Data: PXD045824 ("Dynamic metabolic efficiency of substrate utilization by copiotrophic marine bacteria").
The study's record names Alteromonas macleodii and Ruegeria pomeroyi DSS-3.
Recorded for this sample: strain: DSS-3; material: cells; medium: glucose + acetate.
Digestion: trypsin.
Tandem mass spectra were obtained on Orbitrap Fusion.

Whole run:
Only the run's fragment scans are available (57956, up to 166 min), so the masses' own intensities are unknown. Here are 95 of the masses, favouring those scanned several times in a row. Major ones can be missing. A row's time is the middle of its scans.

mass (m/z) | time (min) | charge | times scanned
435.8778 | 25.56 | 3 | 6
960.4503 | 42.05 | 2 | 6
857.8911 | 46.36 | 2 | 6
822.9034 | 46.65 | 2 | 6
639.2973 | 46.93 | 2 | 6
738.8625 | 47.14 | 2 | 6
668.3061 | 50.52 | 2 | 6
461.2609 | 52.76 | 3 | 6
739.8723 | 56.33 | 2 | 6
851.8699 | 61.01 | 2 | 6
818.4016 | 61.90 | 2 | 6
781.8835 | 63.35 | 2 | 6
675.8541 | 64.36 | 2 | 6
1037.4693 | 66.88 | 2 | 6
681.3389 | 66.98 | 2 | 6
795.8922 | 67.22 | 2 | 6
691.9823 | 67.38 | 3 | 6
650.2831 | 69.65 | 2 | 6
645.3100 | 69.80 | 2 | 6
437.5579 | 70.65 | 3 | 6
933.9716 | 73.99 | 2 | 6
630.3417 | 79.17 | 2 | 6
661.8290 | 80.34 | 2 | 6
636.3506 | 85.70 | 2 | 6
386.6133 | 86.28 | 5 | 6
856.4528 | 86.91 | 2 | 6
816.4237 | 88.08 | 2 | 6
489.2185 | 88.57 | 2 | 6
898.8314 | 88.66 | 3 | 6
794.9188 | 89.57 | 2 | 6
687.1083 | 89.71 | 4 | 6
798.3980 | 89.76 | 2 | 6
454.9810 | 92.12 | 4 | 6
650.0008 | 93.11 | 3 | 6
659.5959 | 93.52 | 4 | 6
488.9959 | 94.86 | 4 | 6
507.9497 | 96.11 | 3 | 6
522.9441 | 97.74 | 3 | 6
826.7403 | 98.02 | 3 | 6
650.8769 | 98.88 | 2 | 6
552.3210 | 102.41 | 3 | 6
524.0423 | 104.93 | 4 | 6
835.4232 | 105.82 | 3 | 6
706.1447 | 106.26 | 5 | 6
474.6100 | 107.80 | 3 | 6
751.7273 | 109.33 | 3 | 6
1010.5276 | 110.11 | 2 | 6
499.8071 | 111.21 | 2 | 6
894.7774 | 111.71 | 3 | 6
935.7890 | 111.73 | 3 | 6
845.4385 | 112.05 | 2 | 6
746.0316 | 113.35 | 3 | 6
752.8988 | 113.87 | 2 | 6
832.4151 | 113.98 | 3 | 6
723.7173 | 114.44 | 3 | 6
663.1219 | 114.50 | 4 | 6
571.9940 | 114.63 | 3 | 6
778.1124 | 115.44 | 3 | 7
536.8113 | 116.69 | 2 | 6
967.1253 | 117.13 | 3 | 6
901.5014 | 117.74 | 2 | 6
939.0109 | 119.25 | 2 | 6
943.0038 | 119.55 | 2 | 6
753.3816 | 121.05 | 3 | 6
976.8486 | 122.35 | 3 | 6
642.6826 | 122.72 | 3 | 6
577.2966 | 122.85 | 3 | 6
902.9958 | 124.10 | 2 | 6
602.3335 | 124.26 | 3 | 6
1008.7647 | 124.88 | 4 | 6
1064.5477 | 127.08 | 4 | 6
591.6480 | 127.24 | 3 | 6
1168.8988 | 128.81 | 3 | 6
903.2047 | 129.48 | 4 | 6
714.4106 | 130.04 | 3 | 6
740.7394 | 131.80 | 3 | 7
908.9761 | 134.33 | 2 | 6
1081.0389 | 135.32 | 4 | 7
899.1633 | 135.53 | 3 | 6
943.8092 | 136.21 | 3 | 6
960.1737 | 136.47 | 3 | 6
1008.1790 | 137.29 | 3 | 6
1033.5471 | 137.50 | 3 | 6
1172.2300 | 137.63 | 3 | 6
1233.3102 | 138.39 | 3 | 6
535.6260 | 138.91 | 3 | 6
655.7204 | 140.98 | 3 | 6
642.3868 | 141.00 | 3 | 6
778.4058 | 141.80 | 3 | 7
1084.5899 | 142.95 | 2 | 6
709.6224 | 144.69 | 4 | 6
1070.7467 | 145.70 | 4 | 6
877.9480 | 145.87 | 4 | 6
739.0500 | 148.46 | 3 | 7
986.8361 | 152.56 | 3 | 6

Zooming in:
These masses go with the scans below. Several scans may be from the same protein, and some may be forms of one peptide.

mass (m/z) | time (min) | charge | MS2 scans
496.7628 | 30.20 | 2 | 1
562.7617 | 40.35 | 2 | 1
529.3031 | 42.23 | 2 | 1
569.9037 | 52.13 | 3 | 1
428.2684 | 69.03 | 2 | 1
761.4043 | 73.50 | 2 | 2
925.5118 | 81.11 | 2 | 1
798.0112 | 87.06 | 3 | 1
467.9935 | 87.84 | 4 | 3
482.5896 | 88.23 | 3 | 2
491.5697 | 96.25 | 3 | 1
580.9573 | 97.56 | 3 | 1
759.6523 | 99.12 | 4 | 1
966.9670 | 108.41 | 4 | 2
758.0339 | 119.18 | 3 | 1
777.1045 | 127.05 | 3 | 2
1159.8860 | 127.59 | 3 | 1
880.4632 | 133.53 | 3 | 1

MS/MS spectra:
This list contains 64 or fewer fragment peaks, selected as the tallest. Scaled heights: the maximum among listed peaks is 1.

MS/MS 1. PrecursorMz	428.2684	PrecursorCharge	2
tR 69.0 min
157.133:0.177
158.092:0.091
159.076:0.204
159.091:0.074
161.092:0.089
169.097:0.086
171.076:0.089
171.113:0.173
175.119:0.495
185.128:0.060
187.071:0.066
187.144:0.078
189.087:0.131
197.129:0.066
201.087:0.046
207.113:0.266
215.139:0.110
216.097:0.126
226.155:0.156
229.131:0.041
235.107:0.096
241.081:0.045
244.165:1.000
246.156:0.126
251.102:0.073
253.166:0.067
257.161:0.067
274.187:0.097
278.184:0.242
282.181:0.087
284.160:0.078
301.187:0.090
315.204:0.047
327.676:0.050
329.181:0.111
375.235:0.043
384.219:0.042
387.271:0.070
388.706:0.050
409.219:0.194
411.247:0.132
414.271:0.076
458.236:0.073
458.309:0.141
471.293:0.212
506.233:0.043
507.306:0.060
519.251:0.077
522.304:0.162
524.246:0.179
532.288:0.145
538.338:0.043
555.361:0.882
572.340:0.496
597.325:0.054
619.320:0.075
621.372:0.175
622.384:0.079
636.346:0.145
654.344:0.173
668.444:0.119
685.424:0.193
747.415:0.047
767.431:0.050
Leading candidate: GLITGGLPK (secure, 99%)
From: Aminomethyl transferase family protein (SPO3400, Q5LN12)
Ions assigned: [(244.165, "y2"), (414.271, "y4"), (471.293, "y5"), (572.340, "y6"), (685.424, "y7"), (171.113, "b2"), (226.155, "y2-H2O"), (216.097, "int TGG"), (329.181, "int ITGG")]
Apparently also in the isolation window: TSLPALVR, 2+, precursor 428.77. Ions: y1 175.119, b2 189.087, y2 274.187, y3 387.271, y4 458.309, y5 555.361, y6 668.444

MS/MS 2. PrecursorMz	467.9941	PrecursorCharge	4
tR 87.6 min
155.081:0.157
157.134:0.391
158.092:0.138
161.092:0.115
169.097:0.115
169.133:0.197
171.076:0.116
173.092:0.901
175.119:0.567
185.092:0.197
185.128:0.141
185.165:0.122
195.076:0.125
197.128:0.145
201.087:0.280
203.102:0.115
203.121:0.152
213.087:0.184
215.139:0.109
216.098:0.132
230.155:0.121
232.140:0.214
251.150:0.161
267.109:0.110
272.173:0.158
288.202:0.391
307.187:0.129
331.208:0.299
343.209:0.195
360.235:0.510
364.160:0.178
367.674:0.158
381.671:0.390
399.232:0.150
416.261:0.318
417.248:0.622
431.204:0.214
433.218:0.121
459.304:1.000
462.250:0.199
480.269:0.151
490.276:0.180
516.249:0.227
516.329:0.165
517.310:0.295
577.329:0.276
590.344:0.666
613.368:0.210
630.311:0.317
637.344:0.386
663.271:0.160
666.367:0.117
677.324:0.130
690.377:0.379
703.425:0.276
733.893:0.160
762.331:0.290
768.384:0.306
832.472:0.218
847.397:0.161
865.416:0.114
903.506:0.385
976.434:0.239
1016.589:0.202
Leading candidate: TAETSPEHLAELMVGRK (secure, 99%)
From: Sugar ABC transporter, ATP-binding protein (SPO0378, Q5LXG3)
Ions assigned: [(360.235, "y3"), (459.304, "y4"), (230.155, "y4(2+)"), (590.344, "y5"), (703.425, "y6"), (832.472, "y7"), (903.506, "y8"), (1016.589, "y9"), (577.329, "y10(2+)"), (690.377, "y12(2+)"), (733.893, "y13(2+)"), (173.092, "b2"), (343.209, "y3-NH3"), (155.081, "b2-H2O"), (364.160, "int PEH"), (677.324, "int PEHLAE")]

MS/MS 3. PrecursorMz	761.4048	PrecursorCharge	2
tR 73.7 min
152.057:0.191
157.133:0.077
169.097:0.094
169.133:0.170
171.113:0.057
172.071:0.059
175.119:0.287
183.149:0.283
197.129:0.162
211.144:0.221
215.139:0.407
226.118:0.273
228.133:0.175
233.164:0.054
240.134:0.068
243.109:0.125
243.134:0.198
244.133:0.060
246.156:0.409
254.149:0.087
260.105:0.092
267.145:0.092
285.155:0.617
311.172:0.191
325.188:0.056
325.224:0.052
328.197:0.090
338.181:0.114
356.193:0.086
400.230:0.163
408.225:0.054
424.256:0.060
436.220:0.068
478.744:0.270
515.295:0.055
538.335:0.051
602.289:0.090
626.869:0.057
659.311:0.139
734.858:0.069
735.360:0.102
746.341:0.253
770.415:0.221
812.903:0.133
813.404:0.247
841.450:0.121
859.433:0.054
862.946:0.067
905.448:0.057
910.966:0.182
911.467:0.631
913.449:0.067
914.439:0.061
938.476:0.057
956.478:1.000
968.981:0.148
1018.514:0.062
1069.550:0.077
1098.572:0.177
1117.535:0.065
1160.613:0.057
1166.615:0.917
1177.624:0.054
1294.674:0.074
Leading candidate: LNGAPLPLSGPGSDAR (secure, 99%)
From: Sugar ABC transporter, ATP-binding protein (SPO0378, Q5LXG3)
Ions assigned: [(175.119, "y1"), (246.156, "y2"), (602.289, "y6"), (659.311, "y7"), (746.341, "y8"), (859.433, "y9"), (956.478, "y10"), (478.744, "y10(2+)"), (1166.615, "y12"), (1294.674, "y14"), (228.133, "b2"), (285.155, "b3"), (356.193, "b4"), (938.476, "y10-H2O"), (267.145, "b3-H2O"), (338.181, "b4-H2O"), (436.220, "b5-NH3"), (328.197, "a4"), (169.097, "int AP"), (172.071, "int NG"), (183.149, "int PL-CO"), (211.144, "int PL"), (226.118, "int GAP"), (243.109, "int NGA")]

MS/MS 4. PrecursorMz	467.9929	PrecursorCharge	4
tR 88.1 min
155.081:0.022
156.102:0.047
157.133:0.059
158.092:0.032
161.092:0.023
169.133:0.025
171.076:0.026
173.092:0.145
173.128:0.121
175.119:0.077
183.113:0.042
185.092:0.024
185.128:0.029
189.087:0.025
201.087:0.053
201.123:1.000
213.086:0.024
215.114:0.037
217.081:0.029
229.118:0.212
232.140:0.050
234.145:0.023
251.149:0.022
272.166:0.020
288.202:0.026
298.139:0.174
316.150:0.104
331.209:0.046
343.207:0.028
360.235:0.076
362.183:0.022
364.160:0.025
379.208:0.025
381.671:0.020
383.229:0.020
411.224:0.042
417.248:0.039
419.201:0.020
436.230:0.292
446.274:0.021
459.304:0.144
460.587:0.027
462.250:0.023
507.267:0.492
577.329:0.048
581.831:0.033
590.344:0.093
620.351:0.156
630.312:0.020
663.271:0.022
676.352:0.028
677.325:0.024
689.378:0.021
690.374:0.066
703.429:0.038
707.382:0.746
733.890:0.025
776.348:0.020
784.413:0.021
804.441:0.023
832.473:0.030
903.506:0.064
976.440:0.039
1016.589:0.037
The same precursor as scan 2. The peaks in common include that scan's y5, y6, y7, y8, y9, y10(2+), y12(2+) and y13(2+).
Leading candidate: TAETSPEHLAELMVGRK (secure, 99%)
From: Sugar ABC transporter, ATP-binding protein (SPO0378, Q5LXG3)
Ions assigned: [(360.235, "y3"), (459.304, "y4"), (590.344, "y5"), (703.429, "y6"), (832.473, "y7"), (903.506, "y8"), (1016.589, "y9"), (577.329, "y10(2+)"), (690.374, "y12(2+)"), (460.587, "y12(3+)"), (733.890, "y13(2+)"), (784.413, "y14(2+)"), (173.092, "b2"), (343.207, "y3-NH3"), (155.081, "b2-H2O")]
Apparently also in the isolation window: DISLAGFGR, 2+, precursor 468.25. Ions: y1 175.119, b2 229.118, y2 232.140, b3 316.150, y3 379.208, y4 436.230, y5 507.267, y6 620.351, y7 707.382

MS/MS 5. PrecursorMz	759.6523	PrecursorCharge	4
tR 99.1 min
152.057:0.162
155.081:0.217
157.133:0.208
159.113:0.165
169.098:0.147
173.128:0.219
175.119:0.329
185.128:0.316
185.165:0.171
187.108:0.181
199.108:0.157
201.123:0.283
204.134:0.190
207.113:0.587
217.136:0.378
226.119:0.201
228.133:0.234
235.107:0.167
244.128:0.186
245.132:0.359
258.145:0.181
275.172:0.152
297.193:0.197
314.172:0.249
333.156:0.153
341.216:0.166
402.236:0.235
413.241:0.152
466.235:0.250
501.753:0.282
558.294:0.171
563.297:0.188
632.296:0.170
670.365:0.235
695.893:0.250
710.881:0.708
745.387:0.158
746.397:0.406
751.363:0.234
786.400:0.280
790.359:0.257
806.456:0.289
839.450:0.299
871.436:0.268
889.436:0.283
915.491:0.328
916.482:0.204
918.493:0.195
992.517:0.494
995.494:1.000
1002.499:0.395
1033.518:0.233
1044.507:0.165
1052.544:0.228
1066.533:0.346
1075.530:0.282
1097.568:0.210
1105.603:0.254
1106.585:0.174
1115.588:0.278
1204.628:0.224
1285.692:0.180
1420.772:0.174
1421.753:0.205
Leading candidate: SFGPVQANKDISISVAPGTIHGIIGENGAGK picked at isotope +1 (favoured, 80%) / SFGPVQAN(deam)KDISISVAPGTIHGIIGENGAGK (outside chance, 5%) / other (outside chance, 15%)
The extra dalton could be deamidation or an isotope peak.
From: Sugar ABC transporter, ATP-binding protein (SPO0378, Q5LXG3)
Ions assigned under the best match: [(204.134, "y2"), (275.172, "y3"), (632.296, "y7"), (745.387, "y8"), (915.491, "y10"), (1052.544, "y11"), (1420.772, "y15"), (710.881, "y15(2+)"), (746.397, "y16(2+)"), (839.450, "y18(2+)"), (235.107, "b2"), (1044.507, "b10"), (187.108, "y2-NH3"), (258.145, "y3-NH3"), (670.365, "b13-H2O(2+)"), (207.113, "a2"), (226.119, "int APG"), (341.216, "int GIIG"), (413.241, "int IIGE"), (563.297, "int PGTIHG")]

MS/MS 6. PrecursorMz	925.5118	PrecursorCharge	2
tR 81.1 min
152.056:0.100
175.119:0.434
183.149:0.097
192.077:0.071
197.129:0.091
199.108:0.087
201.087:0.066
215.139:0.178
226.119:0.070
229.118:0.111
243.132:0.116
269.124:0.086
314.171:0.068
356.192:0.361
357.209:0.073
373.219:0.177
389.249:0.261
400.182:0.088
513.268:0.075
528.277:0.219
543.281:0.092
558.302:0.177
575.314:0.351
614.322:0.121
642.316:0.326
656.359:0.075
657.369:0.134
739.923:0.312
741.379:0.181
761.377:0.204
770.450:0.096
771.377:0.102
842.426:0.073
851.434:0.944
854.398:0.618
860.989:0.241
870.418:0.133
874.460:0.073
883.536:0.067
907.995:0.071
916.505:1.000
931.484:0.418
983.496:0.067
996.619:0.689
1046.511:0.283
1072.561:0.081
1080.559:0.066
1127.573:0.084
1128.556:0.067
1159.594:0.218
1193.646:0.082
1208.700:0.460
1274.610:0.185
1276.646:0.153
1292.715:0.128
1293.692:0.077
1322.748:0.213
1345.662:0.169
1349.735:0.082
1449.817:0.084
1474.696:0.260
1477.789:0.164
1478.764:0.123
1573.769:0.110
Leading candidate: EIERNPDLLLVGQPTR (secure, 99%)
From: Sugar ABC transporter, ATP-binding protein (SPO0378, Q5LXG3)
Ions assigned: [(175.119, "y1"), (373.219, "y3"), (558.302, "y5"), (657.369, "y6"), (770.450, "y7"), (883.536, "y8"), (996.619, "y9"), (1208.700, "y11"), (1322.748, "y12"), (739.923, "y13(2+)"), (860.989, "y15(2+)"), (243.132, "b2"), (528.277, "b4"), (642.316, "b5"), (854.398, "b7"), (1080.559, "b9"), (1193.646, "b10"), (1292.715, "b11"), (1349.735, "b12"), (1477.789, "b13"), (356.192, "y3-NH3"), (215.139, "a2"), (614.322, "a5"), (916.505, "parent-H2O(2+)"), (199.108, "int PT"), (226.119, "int QP"), (229.118, "int DL")]

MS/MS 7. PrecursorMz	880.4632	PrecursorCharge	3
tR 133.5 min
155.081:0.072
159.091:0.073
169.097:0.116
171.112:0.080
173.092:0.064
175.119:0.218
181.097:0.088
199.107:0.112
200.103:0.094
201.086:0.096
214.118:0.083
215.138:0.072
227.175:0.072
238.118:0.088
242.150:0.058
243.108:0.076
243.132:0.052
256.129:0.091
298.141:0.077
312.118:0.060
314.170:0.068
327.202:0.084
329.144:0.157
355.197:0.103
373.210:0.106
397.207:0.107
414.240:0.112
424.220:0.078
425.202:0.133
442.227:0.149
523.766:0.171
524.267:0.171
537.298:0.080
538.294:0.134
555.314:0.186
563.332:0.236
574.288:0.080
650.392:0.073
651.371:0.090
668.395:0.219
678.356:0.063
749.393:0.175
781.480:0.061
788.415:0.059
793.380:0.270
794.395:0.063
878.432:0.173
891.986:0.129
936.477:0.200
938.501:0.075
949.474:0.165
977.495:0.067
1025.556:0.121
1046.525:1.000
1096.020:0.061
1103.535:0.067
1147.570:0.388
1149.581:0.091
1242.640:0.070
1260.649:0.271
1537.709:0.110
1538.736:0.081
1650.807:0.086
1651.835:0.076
Leading candidate: QAEILILDEPTGVLTPAEADQLFR (probable, 90%)
From: Sugar ABC transporter, ATP-binding protein (SPO0378, Q5LXG3)
Ions assigned: [(175.119, "y1"), (563.332, "y4"), (678.356, "y5"), (749.393, "y6"), (878.432, "y7"), (949.474, "y8"), (1046.525, "y9"), (523.766, "y9(2+)"), (1147.570, "y10"), (574.288, "y10(2+)"), (1260.649, "y11"), (200.103, "b2"), (329.144, "b3"), (442.227, "b4"), (555.314, "b5"), (668.395, "b6"), (781.480, "b7"), (1025.556, "b9"), (1242.640, "y11-H2O"), (977.495, "y18-H2O(2+)"), (312.118, "b3-NH3"), (424.220, "b4-H2O"), (425.202, "b4-NH3"), (537.298, "b5-H2O"), (650.392, "b6-H2O"), (651.371, "b6-NH3"), (169.097, "int PA"), (171.112, "int PT-CO"), (173.092, "int AE-CO"), (181.097, "int PT-H2O"), (199.107, "int PT"), (201.086, "int AE"), (215.138, "int LT"), (227.175, "int IL"), (238.118, "int PTG-H2O"), (242.150, "int QL"), (243.132, "int EI"), (256.129, "int PTG"), (298.141, "int PAE"), (314.170, "int AEI"), (355.197, "int PTGV"), (524.267, "y9(2+) isotope")]

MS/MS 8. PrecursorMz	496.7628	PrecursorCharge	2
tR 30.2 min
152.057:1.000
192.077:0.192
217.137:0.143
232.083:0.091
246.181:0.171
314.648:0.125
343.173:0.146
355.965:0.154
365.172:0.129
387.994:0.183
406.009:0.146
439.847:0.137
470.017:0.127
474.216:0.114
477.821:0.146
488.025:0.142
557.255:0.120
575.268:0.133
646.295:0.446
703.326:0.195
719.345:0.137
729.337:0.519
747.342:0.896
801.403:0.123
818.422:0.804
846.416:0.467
Leading candidate: RGEMTATVK (secure, 99%)
From: Sugar ABC transporter, ATP-binding protein (SPO0378, Q5LXG3)
Ions assigned: [(246.181, "y2"), (343.173, "b3"), (474.216, "b4"), (575.268, "b5"), (646.295, "b6"), (747.342, "b7"), (846.416, "b8"), (818.422, "y8-H2O"), (557.255, "b5-H2O"), (314.648, "b6-H2O(2+)"), (729.337, "b7-H2O"), (365.172, "b7-H2O(2+)")]

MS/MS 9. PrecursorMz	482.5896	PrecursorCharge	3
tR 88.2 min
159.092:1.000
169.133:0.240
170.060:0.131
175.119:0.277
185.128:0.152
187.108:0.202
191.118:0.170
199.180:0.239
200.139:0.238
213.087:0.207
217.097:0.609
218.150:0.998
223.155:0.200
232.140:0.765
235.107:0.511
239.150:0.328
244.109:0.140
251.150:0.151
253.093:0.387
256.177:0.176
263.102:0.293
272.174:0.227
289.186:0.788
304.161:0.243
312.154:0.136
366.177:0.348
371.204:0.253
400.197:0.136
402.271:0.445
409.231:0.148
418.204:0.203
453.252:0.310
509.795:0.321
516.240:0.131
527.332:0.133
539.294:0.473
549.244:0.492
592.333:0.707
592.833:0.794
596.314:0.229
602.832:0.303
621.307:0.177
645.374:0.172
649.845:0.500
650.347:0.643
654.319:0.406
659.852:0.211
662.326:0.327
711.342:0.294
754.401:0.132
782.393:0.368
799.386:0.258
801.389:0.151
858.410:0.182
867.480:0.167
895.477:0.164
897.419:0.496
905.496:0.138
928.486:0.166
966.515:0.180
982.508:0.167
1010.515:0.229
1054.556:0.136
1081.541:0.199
Leading candidate: FDVRPADGWLAAK (secure, 99%)
From: Sugar ABC transporter, ATP-binding protein (SPO0378, Q5LXG3)
Ions assigned: [(218.150, "y2"), (289.186, "y3"), (402.271, "y4"), (645.374, "y6"), (928.486, "y9"), (592.333, "y11(2+)"), (649.845, "y12(2+)"), (263.102, "b2"), (801.389, "b7"), (858.410, "b8"), (200.139, "y2-H2O"), (235.107, "a2"), (371.204, "int DVR"), (159.092, "Imm-W"), (592.833, "y11(2+) isotope"), (650.347, "y12(2+) isotope")]

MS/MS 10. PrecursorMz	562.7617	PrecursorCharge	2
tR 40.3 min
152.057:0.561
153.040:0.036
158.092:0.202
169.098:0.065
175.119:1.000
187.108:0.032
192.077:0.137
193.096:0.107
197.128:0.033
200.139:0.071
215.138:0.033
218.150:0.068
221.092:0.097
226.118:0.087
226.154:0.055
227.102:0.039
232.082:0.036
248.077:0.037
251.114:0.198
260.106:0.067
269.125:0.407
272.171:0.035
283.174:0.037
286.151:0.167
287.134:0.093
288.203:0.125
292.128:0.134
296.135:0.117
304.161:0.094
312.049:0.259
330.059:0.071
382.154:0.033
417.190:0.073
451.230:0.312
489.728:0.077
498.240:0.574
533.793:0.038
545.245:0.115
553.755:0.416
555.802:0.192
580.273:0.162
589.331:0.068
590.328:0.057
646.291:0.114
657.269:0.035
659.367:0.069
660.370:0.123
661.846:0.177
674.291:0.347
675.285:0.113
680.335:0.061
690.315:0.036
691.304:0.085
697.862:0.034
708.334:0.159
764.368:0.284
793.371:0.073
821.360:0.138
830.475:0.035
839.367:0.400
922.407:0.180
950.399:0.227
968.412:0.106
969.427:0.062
Leading candidate: ERMQEFER (secure, 99%)
From: Aminomethyl transferase family protein (SPO3400, Q5LN12)
Ions assigned: [(175.119, "y1"), (304.161, "y2"), (451.230, "y3"), (580.273, "y4"), (708.334, "y5"), (839.367, "y6"), (498.240, "y7(2+)"), (286.151, "b2"), (417.190, "b3"), (545.245, "b4"), (674.291, "b5"), (821.360, "b6"), (950.399, "b7"), (158.092, "y1-NH3"), (287.134, "y2-NH3"), (690.315, "y5-H2O"), (691.304, "y5-NH3"), (489.728, "y7-NH3(2+)"), (269.125, "b2-NH3"), (657.269, "b5-NH3"), (793.371, "a6"), (922.407, "a7"), (553.755, "parent-H2O(2+)"), (260.106, "int MQ")]

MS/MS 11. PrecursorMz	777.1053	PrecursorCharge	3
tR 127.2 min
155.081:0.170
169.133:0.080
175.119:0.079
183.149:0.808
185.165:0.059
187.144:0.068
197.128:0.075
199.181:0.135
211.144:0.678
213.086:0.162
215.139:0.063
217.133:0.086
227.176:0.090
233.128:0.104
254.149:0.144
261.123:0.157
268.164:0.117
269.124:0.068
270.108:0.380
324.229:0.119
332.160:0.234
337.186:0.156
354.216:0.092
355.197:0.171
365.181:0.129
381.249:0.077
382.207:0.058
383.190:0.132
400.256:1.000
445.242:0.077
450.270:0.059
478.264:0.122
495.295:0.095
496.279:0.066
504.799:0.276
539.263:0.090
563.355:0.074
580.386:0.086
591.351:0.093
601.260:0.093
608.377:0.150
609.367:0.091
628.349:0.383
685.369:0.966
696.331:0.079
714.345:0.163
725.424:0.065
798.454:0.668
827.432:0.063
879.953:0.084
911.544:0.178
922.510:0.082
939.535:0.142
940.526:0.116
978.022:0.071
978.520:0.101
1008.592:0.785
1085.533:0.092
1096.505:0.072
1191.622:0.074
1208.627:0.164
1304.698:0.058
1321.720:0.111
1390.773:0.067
Leading candidate: IINGPIPYAPDGLPLIGPMPGVK (secure, 99%)
From: Aminomethyl transferase family protein (SPO3400, Q5LN12)
Ions assigned: [(400.256, "y4"), (628.349, "y6"), (685.369, "y7"), (798.454, "y8"), (911.544, "y9"), (1008.592, "y10"), (504.799, "y10(2+)"), (1390.773, "y14"), (227.176, "b2"), (495.295, "b5"), (608.377, "b6"), (939.535, "b9"), (1208.627, "b12"), (1321.720, "b13"), (478.264, "b5-NH3"), (591.351, "b6-NH3"), (922.510, "b9-NH3"), (1304.698, "b13-NH3"), (199.181, "a2"), (580.386, "a6"), (155.081, "int GP"), (183.149, "int PI-CO"), (211.144, "int PI"), (213.086, "int PD"), (233.128, "int PY-CO"), (254.149, "int PGV"), (261.123, "int PY"), (268.164, "int GPI"), (269.124, "int NGP"), (270.108, "int PDG"), (324.229, "int LPL"), (332.160, "int PYA"), (381.249, "int GLPL"), (382.207, "int INGP"), (383.190, "int PDGL"), (445.242, "int IPYA"), (601.260, "int PYAPDG")]

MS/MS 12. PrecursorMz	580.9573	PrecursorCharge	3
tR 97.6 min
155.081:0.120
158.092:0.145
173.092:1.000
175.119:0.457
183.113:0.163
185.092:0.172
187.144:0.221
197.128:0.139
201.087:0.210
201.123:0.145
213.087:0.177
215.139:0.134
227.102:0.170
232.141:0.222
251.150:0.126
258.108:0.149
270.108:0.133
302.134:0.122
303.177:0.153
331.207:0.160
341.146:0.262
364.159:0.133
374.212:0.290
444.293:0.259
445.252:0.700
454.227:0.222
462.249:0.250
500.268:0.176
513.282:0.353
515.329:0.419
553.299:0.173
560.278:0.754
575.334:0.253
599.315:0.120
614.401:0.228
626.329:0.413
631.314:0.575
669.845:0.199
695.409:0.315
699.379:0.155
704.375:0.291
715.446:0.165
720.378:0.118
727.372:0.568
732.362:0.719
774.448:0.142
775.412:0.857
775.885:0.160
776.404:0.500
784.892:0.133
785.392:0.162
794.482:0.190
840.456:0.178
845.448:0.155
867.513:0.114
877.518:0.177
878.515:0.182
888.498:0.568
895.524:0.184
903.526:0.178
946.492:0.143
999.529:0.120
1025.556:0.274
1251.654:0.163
Relative to scan 4, this peptide measures about 128.09 Da lighter. The peaks in common include scan 4's b2. Shifted by that mass: that scan's y3 to 232.141 (y2 here), y4 to 331.207 (y3 here), y5 to 462.249 (y4 here), y6 to 575.334 (y5 here), y7 to 704.375 (y6 here).
Leading candidate: TAETSPEHLAELMVGR (secure, 99%)
From: Sugar ABC transporter, ATP-binding protein (SPO0378, Q5LXG3)
Ions assigned: [(175.119, "y1"), (232.141, "y2"), (331.207, "y3"), (462.249, "y4"), (575.334, "y5"), (704.375, "y6"), (775.412, "y7"), (888.498, "y8"), (1025.556, "y9"), (513.282, "y9(2+)"), (1251.654, "y11"), (626.329, "y11(2+)"), (669.845, "y12(2+)"), (784.892, "y14(2+)"), (173.092, "b2"), (302.134, "b3"), (158.092, "y1-NH3"), (775.885, "y14-H2O(2+)"), (155.081, "b2-H2O"), (185.092, "int SP"), (201.087, "int AE"), (227.102, "int PE"), (251.150, "int HL"), (364.159, "int PEH"), (785.392, "y14(2+) isotope")]
Apparently also in the isolation window: KLPDGALVTLTADAAAGR, 3+, precursor 580.66. Ions: y3 303.177, y4 374.212, y5 445.252, y6 560.278, y7 631.314, b7 695.409, y8 732.362, b8 794.482, y9 845.448, b9 895.524, y10 946.492

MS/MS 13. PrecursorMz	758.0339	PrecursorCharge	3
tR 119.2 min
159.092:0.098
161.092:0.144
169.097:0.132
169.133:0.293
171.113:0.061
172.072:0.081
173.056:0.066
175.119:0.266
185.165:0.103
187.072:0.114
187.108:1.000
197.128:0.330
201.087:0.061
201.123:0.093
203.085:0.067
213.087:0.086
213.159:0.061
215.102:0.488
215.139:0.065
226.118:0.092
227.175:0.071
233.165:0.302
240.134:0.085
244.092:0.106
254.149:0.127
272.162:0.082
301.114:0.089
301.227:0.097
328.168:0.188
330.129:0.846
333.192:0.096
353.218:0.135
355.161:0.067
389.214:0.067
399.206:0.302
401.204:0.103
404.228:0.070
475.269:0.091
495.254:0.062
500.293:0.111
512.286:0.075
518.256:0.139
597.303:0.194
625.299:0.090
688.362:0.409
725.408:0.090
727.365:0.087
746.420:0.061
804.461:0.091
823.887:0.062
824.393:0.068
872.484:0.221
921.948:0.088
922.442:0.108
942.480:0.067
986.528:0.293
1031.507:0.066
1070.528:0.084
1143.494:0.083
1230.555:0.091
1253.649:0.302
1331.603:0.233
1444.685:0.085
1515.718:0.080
Leading candidate: DVDVPVMAITC(cam)ETDHIAAWK picked at isotope +1 (probable, 90%)
From: Poly(3-hydroxyalkanoate) polymerase (phaC, Q5LTW8)
Ions assigned: [(333.192, "y2"), (404.228, "y3"), (475.269, "y4"), (725.408, "y6"), (1070.528, "y9"), (1230.555, "y10"), (1331.603, "y11"), (1444.685, "y12"), (1515.718, "y13"), (823.887, "y14(2+)"), (921.948, "y16(2+)"), (215.102, "b2"), (330.129, "b3"), (187.108, "a2"), (328.168, "int PVM"), (399.206, "int PVMA"), (512.286, "int PVMAI"), (159.092, "Imm-W"), (824.393, "y14(2+) isotope"), (922.442, "y16(2+) isotope")]

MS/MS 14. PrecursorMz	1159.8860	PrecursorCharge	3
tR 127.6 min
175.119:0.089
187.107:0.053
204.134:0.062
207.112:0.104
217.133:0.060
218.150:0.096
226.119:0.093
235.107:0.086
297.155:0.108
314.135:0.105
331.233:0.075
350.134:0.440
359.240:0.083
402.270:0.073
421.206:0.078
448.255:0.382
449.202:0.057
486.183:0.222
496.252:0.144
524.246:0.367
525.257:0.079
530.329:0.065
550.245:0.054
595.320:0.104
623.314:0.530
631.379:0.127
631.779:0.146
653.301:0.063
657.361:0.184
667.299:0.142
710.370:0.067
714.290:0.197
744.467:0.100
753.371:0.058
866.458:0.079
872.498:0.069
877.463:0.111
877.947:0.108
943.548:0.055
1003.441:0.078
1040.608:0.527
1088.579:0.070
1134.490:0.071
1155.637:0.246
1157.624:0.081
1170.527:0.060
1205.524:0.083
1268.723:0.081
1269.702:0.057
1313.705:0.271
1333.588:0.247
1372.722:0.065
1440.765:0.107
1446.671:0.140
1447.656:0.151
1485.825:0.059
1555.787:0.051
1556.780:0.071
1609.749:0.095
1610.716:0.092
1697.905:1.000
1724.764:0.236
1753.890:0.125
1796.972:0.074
Leading candidate: YPFLETHDMAGALYDPTDGDIDPAQLTQALAK (secure, 99%)
From: Aminomethyl transferase family protein (SPO3400, Q5LN12)
Ions assigned: [(218.150, "y2"), (331.233, "y3"), (402.270, "y4"), (530.329, "y5"), (631.379, "y6"), (744.467, "y7"), (943.548, "y9"), (1040.608, "y10"), (1155.637, "y11"), (1268.723, "y12"), (1440.765, "y14"), (1555.787, "y15"), (1753.890, "y17"), (1003.441, "b8"), (1134.490, "b9"), (1205.524, "b10"), (631.779, "b11(2+)"), (1333.588, "b12"), (667.299, "b12(2+)"), (1446.671, "b13"), (1609.749, "b14"), (1724.764, "b15"), (297.155, "int PAQ"), (314.135, "int DPT"), (486.183, "int PTDGD"), (1556.780, "y15 isotope")]

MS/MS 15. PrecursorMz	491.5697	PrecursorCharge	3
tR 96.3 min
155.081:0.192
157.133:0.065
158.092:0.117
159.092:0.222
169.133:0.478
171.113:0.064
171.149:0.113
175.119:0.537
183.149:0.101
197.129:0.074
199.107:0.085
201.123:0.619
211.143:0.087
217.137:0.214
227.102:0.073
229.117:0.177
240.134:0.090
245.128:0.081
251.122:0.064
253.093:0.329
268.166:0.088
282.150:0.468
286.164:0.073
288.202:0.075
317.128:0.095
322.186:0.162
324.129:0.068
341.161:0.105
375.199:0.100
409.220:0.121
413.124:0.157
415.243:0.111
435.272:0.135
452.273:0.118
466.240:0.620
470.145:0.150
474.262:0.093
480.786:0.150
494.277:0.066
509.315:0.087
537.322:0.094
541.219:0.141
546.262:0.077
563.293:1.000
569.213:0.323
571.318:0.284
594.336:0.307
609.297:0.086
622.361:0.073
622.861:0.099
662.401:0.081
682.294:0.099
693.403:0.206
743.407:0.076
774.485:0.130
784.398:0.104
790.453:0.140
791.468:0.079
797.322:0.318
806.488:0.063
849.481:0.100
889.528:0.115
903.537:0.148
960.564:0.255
Leading candidate: DHC(cam)GVLDLPGFSR (secure, 99%)
From: Aminomethyl transferase family protein (SPO3400, Q5LN12)
Ions assigned: [(175.119, "y1"), (409.220, "y3"), (466.240, "y4"), (563.293, "y5"), (282.150, "y5(2+)"), (253.093, "b2"), (413.124, "b3"), (470.145, "b4"), (569.213, "b5"), (682.294, "b6"), (797.322, "b7"), (158.092, "y1-NH3"), (546.262, "y5-NH3"), (541.219, "a5"), (268.166, "int LPG"), (317.128, "int C(cam)GV")]

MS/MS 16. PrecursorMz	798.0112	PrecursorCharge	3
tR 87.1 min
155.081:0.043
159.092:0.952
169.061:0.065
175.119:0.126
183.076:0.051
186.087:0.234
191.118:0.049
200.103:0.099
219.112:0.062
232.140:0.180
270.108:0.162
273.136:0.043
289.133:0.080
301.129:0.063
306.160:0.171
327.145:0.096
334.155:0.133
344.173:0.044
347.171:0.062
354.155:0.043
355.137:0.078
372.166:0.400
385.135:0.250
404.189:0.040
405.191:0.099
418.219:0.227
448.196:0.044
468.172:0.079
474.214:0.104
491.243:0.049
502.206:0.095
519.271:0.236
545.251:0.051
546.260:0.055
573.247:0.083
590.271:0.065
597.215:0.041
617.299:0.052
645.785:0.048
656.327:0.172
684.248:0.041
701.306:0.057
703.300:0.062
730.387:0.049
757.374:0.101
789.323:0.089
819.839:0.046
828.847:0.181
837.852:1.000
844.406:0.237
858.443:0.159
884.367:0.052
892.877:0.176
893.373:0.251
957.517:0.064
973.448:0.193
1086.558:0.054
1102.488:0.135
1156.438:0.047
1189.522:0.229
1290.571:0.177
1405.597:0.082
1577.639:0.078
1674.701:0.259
Leading candidate: ANWFAQPGDDTSEESTHTWGR (secure, 99%)
From: Aminomethyl transferase family protein (SPO3400, Q5LN12)
Ions assigned: [(175.119, "y1"), (232.140, "y2"), (418.219, "y3"), (519.271, "y4"), (656.327, "y5"), (757.374, "y6"), (844.406, "y7"), (973.448, "y8"), (1102.488, "y9"), (1189.522, "y10"), (1290.571, "y11"), (645.785, "y11(2+)"), (1405.597, "y12"), (703.300, "y12(2+)"), (1577.639, "y14"), (789.323, "y14(2+)"), (1674.701, "y15"), (837.852, "y15(2+)"), (186.087, "b2"), (372.166, "b3"), (590.271, "b5"), (828.847, "y15-H2O(2+)"), (892.877, "y16-H2O(2+)"), (893.373, "y16-NH3(2+)"), (169.061, "b2-NH3"), (354.155, "b3-H2O"), (355.137, "b3-NH3"), (502.206, "b4-NH3"), (573.247, "b5-NH3"), (701.306, "b6-NH3"), (344.173, "a3"), (155.081, "int PG"), (191.118, "int FA-CO"), (200.103, "int AQ"), (219.112, "int FA"), (270.108, "int PGD"), (273.136, "int NW-CO"), (301.129, "int NW"), (306.160, "int WF-CO"), (334.155, "int WF"), (347.171, "int FAQ"), (385.135, "int PGDD"), (405.191, "int WFA"), (448.196, "int NWF"), (159.092, "Imm-W")]
Apparently also in the isolation window: ADYSAEVGALAAAGGDR, 2+, precursor 797.38. Ions: y4 404.189, y6 546.260, y7 617.299, y8 730.387, y10 858.443, y12 1086.558

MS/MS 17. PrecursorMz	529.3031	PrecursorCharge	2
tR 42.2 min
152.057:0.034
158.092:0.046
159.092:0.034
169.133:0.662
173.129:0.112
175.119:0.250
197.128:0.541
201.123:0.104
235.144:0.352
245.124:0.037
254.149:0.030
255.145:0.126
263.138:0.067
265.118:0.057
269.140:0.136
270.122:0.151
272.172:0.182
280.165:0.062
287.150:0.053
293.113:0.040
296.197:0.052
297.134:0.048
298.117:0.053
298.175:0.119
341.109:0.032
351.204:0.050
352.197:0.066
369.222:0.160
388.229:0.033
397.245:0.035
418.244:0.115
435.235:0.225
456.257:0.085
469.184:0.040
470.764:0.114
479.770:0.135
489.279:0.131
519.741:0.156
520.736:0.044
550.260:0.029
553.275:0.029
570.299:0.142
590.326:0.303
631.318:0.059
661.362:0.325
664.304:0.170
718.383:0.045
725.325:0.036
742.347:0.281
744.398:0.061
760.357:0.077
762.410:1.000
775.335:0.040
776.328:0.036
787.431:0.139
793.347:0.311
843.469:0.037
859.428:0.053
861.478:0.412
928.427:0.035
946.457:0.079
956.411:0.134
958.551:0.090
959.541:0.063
Leading candidate: VPVTATAGVSR (secure, 99%)
From: Aminomethyl transferase family protein (SPO3400, Q5LN12)
Ions assigned: [(175.119, "y1"), (418.244, "y4"), (489.279, "y5"), (590.326, "y6"), (661.362, "y7"), (762.410, "y8"), (861.478, "y9"), (479.770, "y10(2+)"), (197.128, "b2"), (296.197, "b3"), (397.245, "b4"), (158.092, "y1-NH3"), (245.124, "y2-NH3"), (287.150, "y6-NH3(2+)"), (744.398, "y8-H2O"), (843.469, "y9-H2O"), (470.764, "y10-H2O(2+)"), (169.133, "a2"), (173.129, "int VT-CO"), (201.123, "int VT"), (280.165, "int PVT-H2O"), (298.175, "int PVT")]
Apparently also in the isolation window: VYENDYPR, 2+, precursor 528.24. Ions: b2 263.138, y2 272.172, y3 435.235, y4 550.260, y5 664.304, y6 793.347, y7 956.411

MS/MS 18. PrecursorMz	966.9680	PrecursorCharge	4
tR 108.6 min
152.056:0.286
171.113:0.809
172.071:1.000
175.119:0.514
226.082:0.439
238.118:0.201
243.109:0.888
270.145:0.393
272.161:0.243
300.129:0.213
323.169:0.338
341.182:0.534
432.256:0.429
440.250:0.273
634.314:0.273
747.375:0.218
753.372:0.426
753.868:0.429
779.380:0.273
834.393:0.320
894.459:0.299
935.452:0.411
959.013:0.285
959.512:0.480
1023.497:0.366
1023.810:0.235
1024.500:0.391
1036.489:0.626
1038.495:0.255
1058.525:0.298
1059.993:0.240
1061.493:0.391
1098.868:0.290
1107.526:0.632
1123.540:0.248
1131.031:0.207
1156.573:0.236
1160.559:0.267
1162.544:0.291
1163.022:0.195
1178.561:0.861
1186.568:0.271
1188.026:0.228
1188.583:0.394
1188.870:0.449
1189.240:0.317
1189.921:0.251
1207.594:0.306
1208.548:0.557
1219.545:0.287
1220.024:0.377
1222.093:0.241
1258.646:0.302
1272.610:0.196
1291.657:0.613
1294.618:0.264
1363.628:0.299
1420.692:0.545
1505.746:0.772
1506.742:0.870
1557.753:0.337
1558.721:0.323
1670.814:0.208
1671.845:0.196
Leading candidate: no peptide assigned

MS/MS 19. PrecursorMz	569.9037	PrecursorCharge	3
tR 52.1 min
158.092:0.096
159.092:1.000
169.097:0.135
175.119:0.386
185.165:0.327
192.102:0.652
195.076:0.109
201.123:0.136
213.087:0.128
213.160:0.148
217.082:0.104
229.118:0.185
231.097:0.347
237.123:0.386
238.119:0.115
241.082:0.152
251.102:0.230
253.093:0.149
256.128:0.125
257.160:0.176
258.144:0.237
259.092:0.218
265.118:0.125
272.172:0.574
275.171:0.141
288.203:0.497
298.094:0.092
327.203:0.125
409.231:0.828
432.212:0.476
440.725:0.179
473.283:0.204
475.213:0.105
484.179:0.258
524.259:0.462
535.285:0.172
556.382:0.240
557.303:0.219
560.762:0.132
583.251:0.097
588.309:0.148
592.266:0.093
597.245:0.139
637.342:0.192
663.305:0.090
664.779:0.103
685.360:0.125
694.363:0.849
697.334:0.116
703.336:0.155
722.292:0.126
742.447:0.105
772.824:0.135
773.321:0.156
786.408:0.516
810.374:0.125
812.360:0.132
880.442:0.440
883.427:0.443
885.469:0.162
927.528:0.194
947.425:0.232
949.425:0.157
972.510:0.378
Leading candidate: YTDYTDHDYC(cam)VQK (probable, 90%)
From: Aminomethyl transferase family protein (SPO3400, Q5LN12)
Ions assigned: [(275.171, "y2"), (697.334, "y5"), (812.360, "y6"), (949.425, "y7"), (475.213, "y7(2+)"), (583.251, "y9(2+)"), (664.779, "y10(2+)"), (722.292, "y11(2+)"), (772.824, "y12(2+)"), (265.118, "b2"), (257.160, "y2-H2O"), (258.144, "y2-NH3"), (237.123, "a2"), (773.321, "y12(2+) isotope")]
Apparently also in the isolation window: EEWGIDHPR, 2+, precursor 569.76. Ions: y1 175.119, b2 259.092, y2 272.172, y3 409.231, y4 524.259, y5 637.342, y6 694.363, y7 880.442

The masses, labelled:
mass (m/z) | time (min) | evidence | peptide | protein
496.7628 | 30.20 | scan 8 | RGEMTATVK | Sugar ABC transporter, ATP-binding protein (Q5LXG3)
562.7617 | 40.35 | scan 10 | ERMQEFER | Aminomethyl transferase family protein (Q5LN12)
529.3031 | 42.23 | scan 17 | VPVTATAGVSR | Aminomethyl transferase family protein (Q5LN12)
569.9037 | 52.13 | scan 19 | YTDYTDHDYC(cam)VQK | Aminomethyl transferase family protein (Q5LN12)
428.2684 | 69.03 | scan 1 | GLITGGLPK | Aminomethyl transferase family protein (Q5LN12)
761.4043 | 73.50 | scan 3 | LNGAPLPLSGPGSDAR | Sugar ABC transporter, ATP-binding protein (Q5LXG3)
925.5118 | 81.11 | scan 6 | EIERNPDLLLVGQPTR | Sugar ABC transporter, ATP-binding protein (Q5LXG3)
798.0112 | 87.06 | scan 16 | ANWFAQPGDDTSEESTHTWGR | Aminomethyl transferase family protein (Q5LN12)
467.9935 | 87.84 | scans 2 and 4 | TAETSPEHLAELMVGRK | Sugar ABC transporter, ATP-binding protein (Q5LXG3)
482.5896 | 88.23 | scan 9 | FDVRPADGWLAAK | Sugar ABC transporter, ATP-binding protein (Q5LXG3)
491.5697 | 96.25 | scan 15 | DHC(cam)GVLDLPGFSR | Aminomethyl transferase family protein (Q5LN12)
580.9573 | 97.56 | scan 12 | TAETSPEHLAELMVGR | Sugar ABC transporter, ATP-binding protein (Q5LXG3)
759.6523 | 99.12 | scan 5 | SFGPVQANKDISISVAPGTIHGIIGENGAGK picked at isotope +1 (uncertain) | Sugar ABC transporter, ATP-binding protein (Q5LXG3)
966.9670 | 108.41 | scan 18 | unlabelled | -
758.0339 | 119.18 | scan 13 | DVDVPVMAITC(cam)ETDHIAAWK picked at isotope +1 | phaC
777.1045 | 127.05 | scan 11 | IINGPIPYAPDGLPLIGPMPGVK | Aminomethyl transferase family protein (Q5LN12)
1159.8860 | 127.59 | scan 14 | YPFLETHDMAGALYDPTDGDIDPAQLTQALAK | Aminomethyl transferase family protein (Q5LN12)
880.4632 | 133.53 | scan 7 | QAEILILDEPTGVLTPAEADQLFR | Sugar ABC transporter, ATP-binding protein (Q5LXG3)

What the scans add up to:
- Scans 1, 10, 11, 14, 15, 16, 17 and 19: 8 peptides of Aminomethyl transferase family protein (SPO3400, Q5LN12). These scans cover residues 100-107, 131-162, 320-353, 396-408, 457-477, 494-506 and 520-528 of its 815 residues.
- Scans 2, 3, 4, 5, 6, 7, 8, 9 and 12: 8 peptides of Sugar ABC transporter, ATP-binding protein (SPO0378, Q5LXG3). These scans cover residues 14-44, 159-182, 216-241, 316-331, 392-404 and 419-434 of its 509 residues.